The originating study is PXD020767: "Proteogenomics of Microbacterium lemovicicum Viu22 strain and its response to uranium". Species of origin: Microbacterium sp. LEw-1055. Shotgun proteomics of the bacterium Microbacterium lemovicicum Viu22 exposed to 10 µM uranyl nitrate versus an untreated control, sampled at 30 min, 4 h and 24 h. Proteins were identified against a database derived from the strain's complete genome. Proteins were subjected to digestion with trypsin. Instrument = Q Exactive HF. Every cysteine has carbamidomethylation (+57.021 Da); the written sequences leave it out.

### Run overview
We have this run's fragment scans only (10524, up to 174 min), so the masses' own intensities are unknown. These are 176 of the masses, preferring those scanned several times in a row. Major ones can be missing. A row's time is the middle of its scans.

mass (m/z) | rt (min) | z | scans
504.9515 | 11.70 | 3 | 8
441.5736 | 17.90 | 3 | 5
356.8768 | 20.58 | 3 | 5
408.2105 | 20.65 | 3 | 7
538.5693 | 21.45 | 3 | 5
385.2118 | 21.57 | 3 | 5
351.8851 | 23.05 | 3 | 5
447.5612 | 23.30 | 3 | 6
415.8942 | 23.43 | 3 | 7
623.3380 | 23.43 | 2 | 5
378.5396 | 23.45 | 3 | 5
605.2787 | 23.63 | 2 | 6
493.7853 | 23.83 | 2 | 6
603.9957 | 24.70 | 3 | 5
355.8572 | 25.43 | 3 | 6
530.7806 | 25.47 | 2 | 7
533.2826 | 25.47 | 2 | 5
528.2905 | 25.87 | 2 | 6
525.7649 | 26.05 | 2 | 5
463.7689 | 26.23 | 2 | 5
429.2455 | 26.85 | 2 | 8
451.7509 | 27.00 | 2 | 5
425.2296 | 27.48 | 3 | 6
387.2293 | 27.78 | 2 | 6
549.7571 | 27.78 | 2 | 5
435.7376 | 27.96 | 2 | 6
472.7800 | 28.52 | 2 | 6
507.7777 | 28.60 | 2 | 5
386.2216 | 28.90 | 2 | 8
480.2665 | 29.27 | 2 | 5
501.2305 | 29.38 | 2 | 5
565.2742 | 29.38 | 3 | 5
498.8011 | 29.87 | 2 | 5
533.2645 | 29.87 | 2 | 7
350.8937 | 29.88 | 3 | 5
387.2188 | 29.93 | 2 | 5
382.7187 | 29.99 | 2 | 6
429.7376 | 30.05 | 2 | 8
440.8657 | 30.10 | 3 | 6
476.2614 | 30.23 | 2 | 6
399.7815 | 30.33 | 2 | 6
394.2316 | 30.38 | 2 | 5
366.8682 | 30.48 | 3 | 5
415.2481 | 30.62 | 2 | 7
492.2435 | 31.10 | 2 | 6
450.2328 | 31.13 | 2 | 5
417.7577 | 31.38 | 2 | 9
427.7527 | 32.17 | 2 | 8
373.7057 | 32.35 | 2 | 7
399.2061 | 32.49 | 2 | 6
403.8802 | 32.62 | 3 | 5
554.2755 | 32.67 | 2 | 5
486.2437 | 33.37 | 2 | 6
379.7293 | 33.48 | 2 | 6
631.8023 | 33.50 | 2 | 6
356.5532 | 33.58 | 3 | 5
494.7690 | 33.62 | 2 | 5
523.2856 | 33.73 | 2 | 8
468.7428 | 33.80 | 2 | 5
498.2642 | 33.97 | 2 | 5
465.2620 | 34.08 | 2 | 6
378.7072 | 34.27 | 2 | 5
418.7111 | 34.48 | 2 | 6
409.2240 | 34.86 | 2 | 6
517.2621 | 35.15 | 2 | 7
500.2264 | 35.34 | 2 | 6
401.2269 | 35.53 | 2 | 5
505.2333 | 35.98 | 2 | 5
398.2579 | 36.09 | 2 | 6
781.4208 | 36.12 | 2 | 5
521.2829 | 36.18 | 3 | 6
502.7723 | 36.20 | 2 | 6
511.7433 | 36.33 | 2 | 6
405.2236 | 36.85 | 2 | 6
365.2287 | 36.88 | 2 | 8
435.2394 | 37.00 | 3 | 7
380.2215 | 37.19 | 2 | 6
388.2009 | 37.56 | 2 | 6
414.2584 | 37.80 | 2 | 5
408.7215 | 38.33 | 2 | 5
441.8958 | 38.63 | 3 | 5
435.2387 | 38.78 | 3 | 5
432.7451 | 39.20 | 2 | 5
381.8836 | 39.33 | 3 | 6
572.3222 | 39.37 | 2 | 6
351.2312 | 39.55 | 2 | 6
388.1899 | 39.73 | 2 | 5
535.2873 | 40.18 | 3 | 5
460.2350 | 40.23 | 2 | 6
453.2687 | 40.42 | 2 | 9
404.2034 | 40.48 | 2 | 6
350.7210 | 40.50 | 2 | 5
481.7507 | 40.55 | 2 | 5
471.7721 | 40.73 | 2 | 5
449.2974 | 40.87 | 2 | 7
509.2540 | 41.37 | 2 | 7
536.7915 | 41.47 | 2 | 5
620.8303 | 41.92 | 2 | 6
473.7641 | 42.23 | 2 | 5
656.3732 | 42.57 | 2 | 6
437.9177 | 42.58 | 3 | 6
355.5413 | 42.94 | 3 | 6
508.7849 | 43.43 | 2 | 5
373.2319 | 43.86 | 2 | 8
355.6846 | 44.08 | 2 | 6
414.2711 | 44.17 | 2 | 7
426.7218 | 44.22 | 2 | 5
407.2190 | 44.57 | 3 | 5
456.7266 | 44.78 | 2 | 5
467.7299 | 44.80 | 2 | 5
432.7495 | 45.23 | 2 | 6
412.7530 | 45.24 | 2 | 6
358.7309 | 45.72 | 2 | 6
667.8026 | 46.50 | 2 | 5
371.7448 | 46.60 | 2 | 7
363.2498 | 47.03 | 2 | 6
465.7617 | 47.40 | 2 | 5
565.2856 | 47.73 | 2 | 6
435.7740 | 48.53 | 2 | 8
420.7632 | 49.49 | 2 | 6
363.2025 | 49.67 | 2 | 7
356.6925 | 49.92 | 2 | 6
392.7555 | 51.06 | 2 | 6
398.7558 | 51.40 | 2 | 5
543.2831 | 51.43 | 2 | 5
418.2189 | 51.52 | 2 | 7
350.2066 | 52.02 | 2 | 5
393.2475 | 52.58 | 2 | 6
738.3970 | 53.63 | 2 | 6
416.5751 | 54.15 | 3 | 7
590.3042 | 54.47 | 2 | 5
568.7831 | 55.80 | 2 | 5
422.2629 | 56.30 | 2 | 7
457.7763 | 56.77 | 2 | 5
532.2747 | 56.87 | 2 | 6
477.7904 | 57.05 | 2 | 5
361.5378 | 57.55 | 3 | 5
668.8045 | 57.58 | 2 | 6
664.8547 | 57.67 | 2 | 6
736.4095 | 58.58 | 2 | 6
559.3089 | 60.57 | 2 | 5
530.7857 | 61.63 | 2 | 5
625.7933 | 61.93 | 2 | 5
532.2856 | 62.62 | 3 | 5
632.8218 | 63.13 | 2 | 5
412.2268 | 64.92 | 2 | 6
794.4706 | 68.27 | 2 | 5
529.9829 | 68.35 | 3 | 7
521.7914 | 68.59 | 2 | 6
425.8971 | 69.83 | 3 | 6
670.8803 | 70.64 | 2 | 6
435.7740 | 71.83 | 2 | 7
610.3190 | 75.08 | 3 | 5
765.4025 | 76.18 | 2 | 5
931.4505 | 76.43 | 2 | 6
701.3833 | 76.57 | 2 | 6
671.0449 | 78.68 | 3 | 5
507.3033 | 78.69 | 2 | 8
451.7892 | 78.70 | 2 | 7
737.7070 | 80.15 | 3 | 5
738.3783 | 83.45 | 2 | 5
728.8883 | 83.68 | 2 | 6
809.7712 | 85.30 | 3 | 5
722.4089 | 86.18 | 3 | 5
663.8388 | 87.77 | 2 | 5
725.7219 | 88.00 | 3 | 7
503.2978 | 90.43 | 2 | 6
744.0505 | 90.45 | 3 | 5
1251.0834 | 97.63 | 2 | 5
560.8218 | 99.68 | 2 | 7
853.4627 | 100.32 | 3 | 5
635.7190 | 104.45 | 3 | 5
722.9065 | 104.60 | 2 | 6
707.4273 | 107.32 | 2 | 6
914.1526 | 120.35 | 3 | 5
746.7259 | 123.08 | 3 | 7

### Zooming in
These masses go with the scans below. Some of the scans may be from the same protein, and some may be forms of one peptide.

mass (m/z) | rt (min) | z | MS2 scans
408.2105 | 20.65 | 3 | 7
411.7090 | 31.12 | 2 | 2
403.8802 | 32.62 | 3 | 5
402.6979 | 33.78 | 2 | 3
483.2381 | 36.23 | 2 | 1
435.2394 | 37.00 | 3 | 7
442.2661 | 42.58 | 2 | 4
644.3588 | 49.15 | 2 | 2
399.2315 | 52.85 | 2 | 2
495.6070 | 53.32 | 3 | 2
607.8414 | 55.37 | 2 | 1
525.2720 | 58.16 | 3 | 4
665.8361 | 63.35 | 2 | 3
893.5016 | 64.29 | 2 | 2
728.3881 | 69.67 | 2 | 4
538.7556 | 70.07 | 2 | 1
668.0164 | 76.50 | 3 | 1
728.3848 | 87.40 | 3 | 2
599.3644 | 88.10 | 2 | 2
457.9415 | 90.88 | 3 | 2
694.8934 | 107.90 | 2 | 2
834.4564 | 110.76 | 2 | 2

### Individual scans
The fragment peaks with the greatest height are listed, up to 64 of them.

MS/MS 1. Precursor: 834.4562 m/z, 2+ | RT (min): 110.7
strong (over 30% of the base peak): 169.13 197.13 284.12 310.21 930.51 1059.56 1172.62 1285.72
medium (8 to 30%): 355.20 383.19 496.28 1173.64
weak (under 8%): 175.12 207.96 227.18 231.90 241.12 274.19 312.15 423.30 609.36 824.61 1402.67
Ions assigned: 169.13 = internal-PV-CO, 175.12 = y1, 197.13 = internal-PV, 227.18 = internal-IL, 274.19 = y2, 284.12 = b3, 310.21 = internal-PVI, 312.15 = internal-DPV, 355.20 = a4, 383.19 = b4, 423.30 = internal-PVIL, 496.28 = b5, 609.36 = b6, 930.51 = y8, 1059.56 = y9, 1285.72 = y11
Plausible peptides:
- ADPVILEPLMSVEVR [99%]

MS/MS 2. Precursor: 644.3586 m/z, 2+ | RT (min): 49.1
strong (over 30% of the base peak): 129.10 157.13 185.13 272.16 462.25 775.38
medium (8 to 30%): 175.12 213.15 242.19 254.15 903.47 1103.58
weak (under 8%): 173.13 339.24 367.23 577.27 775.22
Ions assigned: 157.13 = a2, 175.12 = y1, 185.13 = b2, 242.19 = internal-LK, 254.15 = b3-H2O, 272.16 = b3, 339.24 = internal-LKP, 367.23 = b4-H2O, 462.25 = y4, 577.27 = y5, 775.38 = y7, 903.47 = y8, 1103.58 = y10
Plausible peptides:
- AISLKPTDGMVR [99%]

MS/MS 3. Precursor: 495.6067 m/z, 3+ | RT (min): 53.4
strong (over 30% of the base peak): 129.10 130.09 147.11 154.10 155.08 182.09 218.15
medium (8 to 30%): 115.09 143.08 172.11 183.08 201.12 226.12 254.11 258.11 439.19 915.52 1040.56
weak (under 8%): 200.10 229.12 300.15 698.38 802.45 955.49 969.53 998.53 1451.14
Ions assigned: 115.09 = internal-AA-CO, 129.10 = y1-H2O, 130.09 = y1-NH3, 143.08 = internal-AA, 147.11 = y1, 172.11 = a2, 182.09 = b2-H2O, 183.08 = b2-NH3, 200.10 = b2, 201.12 = y2-NH3, 218.15 = y2, 229.12 = internal-DL, 254.11 = b3-NH3, 258.11 = internal-AAD, 300.15 = internal-ADL, 439.19 = b5-H2O, 802.45 = y7, 915.52 = y8
Plausible peptides:
- QAAADLIDREAIAK [90%]

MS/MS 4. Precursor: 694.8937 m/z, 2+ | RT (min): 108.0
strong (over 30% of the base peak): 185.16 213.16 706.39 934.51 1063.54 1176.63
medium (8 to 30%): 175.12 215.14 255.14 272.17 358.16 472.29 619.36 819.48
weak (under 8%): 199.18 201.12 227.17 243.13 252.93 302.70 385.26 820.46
Ions assigned: 175.12 = y1, 185.16 = a2, 199.18 = internal-LI-CO, 201.12 = internal-LS, 213.16 = b2, 215.14 = internal-IE-CO, 227.17 = internal-LI, 243.13 = internal-IE, 255.14 = y2-NH3, 272.17 = y2, 358.16 = internal-IED, 385.26 = y3, 472.29 = y4, 619.36 = y5, 706.39 = y6, 819.48 = y7, 934.51 = y8, 1063.54 = y9, 1176.63 = y10
Plausible peptides:
- VLIEDLSFSLPR [99%]

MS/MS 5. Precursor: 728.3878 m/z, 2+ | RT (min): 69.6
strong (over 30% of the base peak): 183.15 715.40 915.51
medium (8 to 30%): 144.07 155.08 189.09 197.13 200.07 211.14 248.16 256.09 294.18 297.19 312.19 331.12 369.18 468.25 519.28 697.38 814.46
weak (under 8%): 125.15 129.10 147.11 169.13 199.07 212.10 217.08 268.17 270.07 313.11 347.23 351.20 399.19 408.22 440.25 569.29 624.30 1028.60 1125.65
Ions assigned: 129.10 = y1-H2O, 147.11 = y1, 155.08 = internal-GP, 169.13 = internal-VP-CO, 183.15 = internal-PI-CO, 189.09 = a2, 197.13 = internal-VP, 199.07 = b2-H2O, 211.14 = internal-PI, 212.10 = internal-GGP, 217.08 = b2, 248.16 = y2, 256.09 = b3-H2O, 268.17 = internal-GPI, 294.18 = internal-PIT-H2O, 312.19 = internal-PIT, 313.11 = b4-H2O, 331.12 = b4, 347.23 = y3, 369.18 = internal-PVGD, 468.25 = internal-PVGDV, 519.28 = y5, 569.29 = internal-PVGDVT, 624.30 = b7-H2O, 697.38 = y7-H2O, 715.40 = y7, 814.46 = y8, 915.51 = y9, 1028.60 = y10, 1125.65 = y11
Plausible peptides:
- DTGGPITVPVGDVTK [99%]

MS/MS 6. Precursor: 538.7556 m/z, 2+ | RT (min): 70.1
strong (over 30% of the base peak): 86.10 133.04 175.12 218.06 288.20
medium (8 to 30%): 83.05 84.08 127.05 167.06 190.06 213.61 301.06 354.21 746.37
Ions assigned: 86.10 = Imm-L/I, 133.04 = a1, 175.12 = y1, 190.06 = a2, 218.06 = b2, 288.20 = y2, 746.37 = y6
Plausible peptides:
- CGIDIDDLR [99%]

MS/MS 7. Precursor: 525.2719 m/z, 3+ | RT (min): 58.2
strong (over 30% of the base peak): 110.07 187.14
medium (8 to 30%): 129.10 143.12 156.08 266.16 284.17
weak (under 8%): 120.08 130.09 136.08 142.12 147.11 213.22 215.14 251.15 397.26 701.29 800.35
Ions assigned: 110.07 = Imm-H, 120.08 = Imm-F, 129.10 = y1-H2O, 130.09 = y1-NH3, 136.08 = Imm-Y, 147.11 = y1, 187.14 = a2, 215.14 = b2, 251.15 = internal-LH, 266.16 = y2-H2O, 284.17 = y2, 397.26 = y3
Plausible peptides:
- TLTGEHFEVYLHK [90%]

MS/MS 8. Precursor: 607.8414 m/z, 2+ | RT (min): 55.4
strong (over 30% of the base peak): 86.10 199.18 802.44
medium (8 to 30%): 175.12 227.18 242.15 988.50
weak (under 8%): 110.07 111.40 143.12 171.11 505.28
Ions assigned: 86.10 = Imm-L/I, 175.12 = y1, 199.18 = a2, 227.18 = b2, 505.28 = y4, 802.44 = y7, 988.50 = y9
Plausible peptides:
- LLADPSLTQTR [90%]

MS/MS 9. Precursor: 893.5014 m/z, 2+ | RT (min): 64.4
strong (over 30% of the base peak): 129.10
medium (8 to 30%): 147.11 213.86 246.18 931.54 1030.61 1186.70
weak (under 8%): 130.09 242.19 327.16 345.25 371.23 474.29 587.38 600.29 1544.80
Ions assigned: 129.10 = y1-H2O, 130.09 = y1-NH3, 147.11 = y1, 242.19 = b2, 246.18 = y2, 345.25 = y3, 371.23 = b3, 474.29 = y4, 587.38 = y5, 600.29 = b5, 931.54 = y9, 1030.61 = y10, 1186.70 = y12, 1544.80 = y15
Plausible peptides:
- IKENDGVVTGSVIEVVK [99%]

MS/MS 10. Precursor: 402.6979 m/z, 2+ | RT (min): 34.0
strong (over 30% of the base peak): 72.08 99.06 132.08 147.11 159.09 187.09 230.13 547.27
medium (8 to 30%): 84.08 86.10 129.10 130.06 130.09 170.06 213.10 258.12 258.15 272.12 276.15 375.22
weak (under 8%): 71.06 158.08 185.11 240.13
Ions assigned: 72.08 = Imm-V, 84.08 = Imm-K-NH3, 129.10 = y1-H2O, 130.09 = y1-NH3, 147.11 = y1, 159.09 = Imm-W, 230.13 = a2, 258.12 = b2, 258.15 = y2-H2O, 272.12 = internal-GDV, 276.15 = y2, 375.22 = y3, 547.27 = y5
Plausible peptides:
- AWGDVEK [98%]

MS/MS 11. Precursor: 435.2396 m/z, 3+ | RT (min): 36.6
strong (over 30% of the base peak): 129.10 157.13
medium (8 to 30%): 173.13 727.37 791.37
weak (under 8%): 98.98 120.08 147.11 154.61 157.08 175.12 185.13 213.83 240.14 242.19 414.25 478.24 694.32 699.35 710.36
Against scan 2, this peptide measures about 15.99 Da heavier. The peaks in common include that scan's b2 and y1. Moved by the same mass: scan 2's y4 to 478.24, y7 to 791.37.
Ions assigned: 157.13 = a2, 175.12 = y1, 185.13 = b2, 414.25 = y4-CH4SO, 478.24 = y4, 694.32 = y6, 727.37 = y7-CH4SO, 791.37 = y7
Plausible peptides:
- AISLKPTDGM[+15.9949]VR [90%]

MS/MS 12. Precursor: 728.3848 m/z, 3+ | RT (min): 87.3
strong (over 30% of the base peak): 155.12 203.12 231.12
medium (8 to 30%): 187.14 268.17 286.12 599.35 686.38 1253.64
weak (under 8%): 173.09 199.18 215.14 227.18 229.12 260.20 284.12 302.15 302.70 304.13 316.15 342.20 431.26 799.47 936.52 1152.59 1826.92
Ions assigned: 173.09 = internal-AT, 187.14 = internal-TL-CO, 199.18 = internal-LL-CO, 203.12 = a2, 215.14 = internal-TL, 227.18 = internal-LL, 229.12 = internal-LD, 231.12 = b2, 260.20 = y2, 286.12 = internal-MAT-H2O, 302.15 = b3, 304.13 = internal-MAT, 316.15 = internal-LDS, 342.20 = internal-LLD, 431.26 = y4, 599.35 = y6, 686.38 = y7, 799.47 = y8, 936.52 = y9, 1152.59 = y11, 1253.64 = y12
Plausible peptides:
- VMATLLDSVTTDHISPAGNIK [99%]

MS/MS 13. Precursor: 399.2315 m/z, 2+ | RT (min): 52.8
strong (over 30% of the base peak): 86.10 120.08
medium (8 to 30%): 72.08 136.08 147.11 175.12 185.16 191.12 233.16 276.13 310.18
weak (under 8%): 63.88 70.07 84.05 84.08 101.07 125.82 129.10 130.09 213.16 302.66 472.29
Ions assigned: none
Plausible peptides: not identified

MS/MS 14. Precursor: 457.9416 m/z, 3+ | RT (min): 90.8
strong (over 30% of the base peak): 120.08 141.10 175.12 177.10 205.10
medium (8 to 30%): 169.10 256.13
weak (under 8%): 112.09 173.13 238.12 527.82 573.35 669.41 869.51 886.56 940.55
Ions assigned: 112.09 = Imm-R-NH3, 120.08 = Imm-F, 141.10 = internal-PA-CO, 169.10 = internal-PA, 175.12 = y1, 177.10 = a2, 205.10 = b2, 238.12 = internal-PAS-H2O, 256.13 = internal-PAS, 527.82 = y9^2+, 573.35 = y4, 669.41 = y5-NH3, 869.51 = y7-NH3, 886.56 = y7, 940.55 = y8-NH3
Plausible peptides:
- GFLPASLIELRR [90%]

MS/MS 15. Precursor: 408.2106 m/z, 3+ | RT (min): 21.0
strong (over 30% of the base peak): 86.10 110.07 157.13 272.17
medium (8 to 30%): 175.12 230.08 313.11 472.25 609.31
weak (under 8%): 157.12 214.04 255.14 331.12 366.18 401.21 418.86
Ions assigned: 86.10 = Imm-L/I, 110.07 = Imm-H, 157.13 = a2, 175.12 = y1, 230.08 = internal-DN, 255.14 = y2-NH3, 272.17 = y2, 313.11 = internal-DNT-H2O, 331.12 = internal-DNT, 401.21 = y3, 472.25 = y4, 609.31 = y5
Plausible peptides:
- AIDNTVHAEPR [99%]

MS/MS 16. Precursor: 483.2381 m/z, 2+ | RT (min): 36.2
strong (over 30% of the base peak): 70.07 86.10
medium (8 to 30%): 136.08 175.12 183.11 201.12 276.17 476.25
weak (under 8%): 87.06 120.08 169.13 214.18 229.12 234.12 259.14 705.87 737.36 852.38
Ions assigned: 86.10 = Imm-L/I, 87.06 = Imm-N, 120.08 = Imm-F, 175.12 = y1, 201.12 = a2, 229.12 = b2, 259.14 = y2-NH3, 276.17 = y2, 476.25 = y4, 737.36 = y6, 852.38 = y7
Plausible peptides:
- LDNFAETR [99%]

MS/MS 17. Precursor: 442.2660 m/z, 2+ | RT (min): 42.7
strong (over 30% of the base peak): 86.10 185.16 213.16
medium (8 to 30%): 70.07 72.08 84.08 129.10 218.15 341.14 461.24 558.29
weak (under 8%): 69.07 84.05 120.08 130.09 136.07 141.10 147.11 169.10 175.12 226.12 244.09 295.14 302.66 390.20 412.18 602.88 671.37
Ions assigned: 70.07 = Imm-P, 72.08 = Imm-V, 84.08 = Imm-K-NH3, 86.10 = Imm-L/I, 129.10 = y1-H2O, 130.09 = y1-NH3, 141.10 = internal-PA-CO, 147.11 = y1, 169.10 = internal-PA, 185.16 = a2, 213.16 = b2, 218.15 = y2, 226.12 = internal-PAG, 244.09 = internal-AGD, 341.14 = internal-PAGD, 390.20 = y4, 412.18 = internal-PAGDA, 461.24 = y5, 558.29 = y6, 671.37 = y7
Plausible peptides:
- LVIPAGDAK [99%]

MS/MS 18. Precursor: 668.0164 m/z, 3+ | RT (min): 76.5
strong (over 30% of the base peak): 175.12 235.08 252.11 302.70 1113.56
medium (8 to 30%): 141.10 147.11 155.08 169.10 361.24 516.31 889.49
Ions assigned: 141.10 = internal-PA-CO, 155.08 = internal-GP, 169.10 = internal-PA, 175.12 = y1, 235.08 = b2-NH3, 252.11 = b2, 516.31 = y4, 1113.56 = y9
Plausible peptides:
- NHQGPLAGLPAEYHLLDR selected as M+1 [35%]
- another sequence or form [65%]

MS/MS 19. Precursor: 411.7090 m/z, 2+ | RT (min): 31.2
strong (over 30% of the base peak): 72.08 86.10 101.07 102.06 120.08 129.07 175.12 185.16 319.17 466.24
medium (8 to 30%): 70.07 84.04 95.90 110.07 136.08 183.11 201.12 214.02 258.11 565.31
Ions assigned: 72.08 = Imm-V, 84.04 = Imm-E-H2O, 101.07 = a2, 102.06 = Imm-E, 120.08 = Imm-F, 129.07 = b2, 175.12 = y1, 258.11 = b3, 319.17 = y3, 466.24 = y4, 565.31 = y5
Plausible peptides:
- GAEVFGSR [99%]

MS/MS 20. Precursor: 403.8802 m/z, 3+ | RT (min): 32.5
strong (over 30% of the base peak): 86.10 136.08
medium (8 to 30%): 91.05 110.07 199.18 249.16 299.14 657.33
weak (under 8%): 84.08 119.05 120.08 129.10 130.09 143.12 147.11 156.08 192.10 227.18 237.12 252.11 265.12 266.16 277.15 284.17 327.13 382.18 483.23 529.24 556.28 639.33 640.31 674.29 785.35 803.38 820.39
Ions assigned: 84.08 = Imm-K-NH3, 86.10 = Imm-L/I, 110.07 = Imm-H, 129.10 = y1-H2O, 130.09 = y1-NH3, 136.08 = Imm-Y, 147.11 = y1, 199.18 = a2, 227.18 = b2, 237.12 = internal-YT-CO, 249.16 = internal-LY-CO, 252.11 = internal-NH, 265.12 = internal-YT, 266.16 = y2-H2O, 277.15 = internal-LY, 284.17 = y2, 299.14 = internal-YY-CO, 327.13 = internal-YY, 483.23 = y8-H2O^2+, 556.28 = y5, 639.33 = y6-H2O, 640.31 = y6-NH3, 657.33 = y6, 820.39 = y7
Plausible peptides:
- ILYYTGTNHK [99%]

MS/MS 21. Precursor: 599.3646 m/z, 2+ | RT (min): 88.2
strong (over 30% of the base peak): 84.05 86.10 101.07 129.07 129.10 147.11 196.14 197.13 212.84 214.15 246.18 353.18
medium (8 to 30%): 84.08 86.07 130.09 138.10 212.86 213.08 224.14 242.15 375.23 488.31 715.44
Ions assigned: 84.05 = Imm-E-H2O, 84.08 = Imm-K-NH3, 86.10 = Imm-L/I, 101.07 = a1, 129.10 = y1-H2O, 130.09 = y1-NH3, 147.11 = y1, 214.15 = a2, 224.14 = b2-H2O, 242.15 = b2, 246.18 = y2, 353.18 = b3-NH3, 375.23 = y3, 488.31 = y4, 715.44 = y6
Plausible peptides:
- QIQLNILEVK [99%]

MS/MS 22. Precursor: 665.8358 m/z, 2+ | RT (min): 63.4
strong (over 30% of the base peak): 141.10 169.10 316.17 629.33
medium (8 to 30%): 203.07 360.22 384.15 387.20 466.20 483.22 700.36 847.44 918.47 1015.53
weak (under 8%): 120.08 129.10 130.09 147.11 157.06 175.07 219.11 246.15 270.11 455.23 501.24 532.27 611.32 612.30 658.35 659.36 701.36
Ions assigned: 120.08 = Imm-F, 129.10 = y1-H2O, 130.09 = y1-NH3, 141.10 = internal-PA-CO, 147.11 = y1, 169.10 = internal-PA, 175.07 = a2, 203.07 = b2, 219.11 = internal-AF, 270.11 = internal-PGD, 316.17 = internal-PAF, 360.22 = y3, 384.15 = internal-PGDN, 387.20 = internal-PAFA, 483.22 = internal-PGDNV, 532.27 = y5, 611.32 = y6-H2O, 612.30 = y6-NH3, 629.33 = y6, 700.36 = y7, 847.44 = y8, 918.47 = y9, 1015.53 = y10
Plausible peptides:
- SDIPAFAPGDNVK [99%]

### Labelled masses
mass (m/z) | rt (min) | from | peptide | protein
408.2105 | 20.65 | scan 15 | AIDNTVHAEPR | -
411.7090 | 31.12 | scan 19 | GAEVFGSR | pepN
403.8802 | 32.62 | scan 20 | ILYYTGTNHK | -
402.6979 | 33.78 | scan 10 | AWGDVEK | rpsA
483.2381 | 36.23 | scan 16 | LDNFAETR | a variant or close relative of Peptidase M13 (A0A147F9H0)
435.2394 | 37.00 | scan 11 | AISLKPTDGM[+15.9949]VR | -
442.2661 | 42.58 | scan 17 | LVIPAGDAK | -
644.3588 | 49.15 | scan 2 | AISLKPTDGMVR | -
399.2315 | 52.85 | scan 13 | no label | -
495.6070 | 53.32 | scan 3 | QAAADLIDREAIAK | -
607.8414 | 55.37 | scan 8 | LLADPSLTQTR | -
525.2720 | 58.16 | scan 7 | TLTGEHFEVYLHK | -
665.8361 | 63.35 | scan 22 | SDIPAFAPGDNVK | -
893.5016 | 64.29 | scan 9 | IKENDGVVTGSVIEVVK | rpsA
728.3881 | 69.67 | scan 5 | DTGGPITVPVGDVTK | -
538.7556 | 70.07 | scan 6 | CGIDIDDLR | Alpha-1,4 glucan phosphorylase (A0A2T7WWS5)
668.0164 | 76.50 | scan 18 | NHQGPLAGLPAEYHLLDR selected as M+1 (only a guess) | -
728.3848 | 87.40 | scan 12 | VMATLLDSVTTDHISPAGNIK | -
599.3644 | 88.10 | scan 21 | QIQLNILEVK | rpsC
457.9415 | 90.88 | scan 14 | GFLPASLIELRR | rpsA
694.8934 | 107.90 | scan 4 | VLIEDLSFSLPR | -
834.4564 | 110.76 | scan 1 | ADPVILEPLMSVEVR | -

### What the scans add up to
- Scans 9, 10 and 14: 3 peptides of Small ribosomal subunit protein bS1 (rpsA, A0A147FBD4, Microbacterium testaceum). These scans cover residues 114-137 and 148-159 of its 484 residues.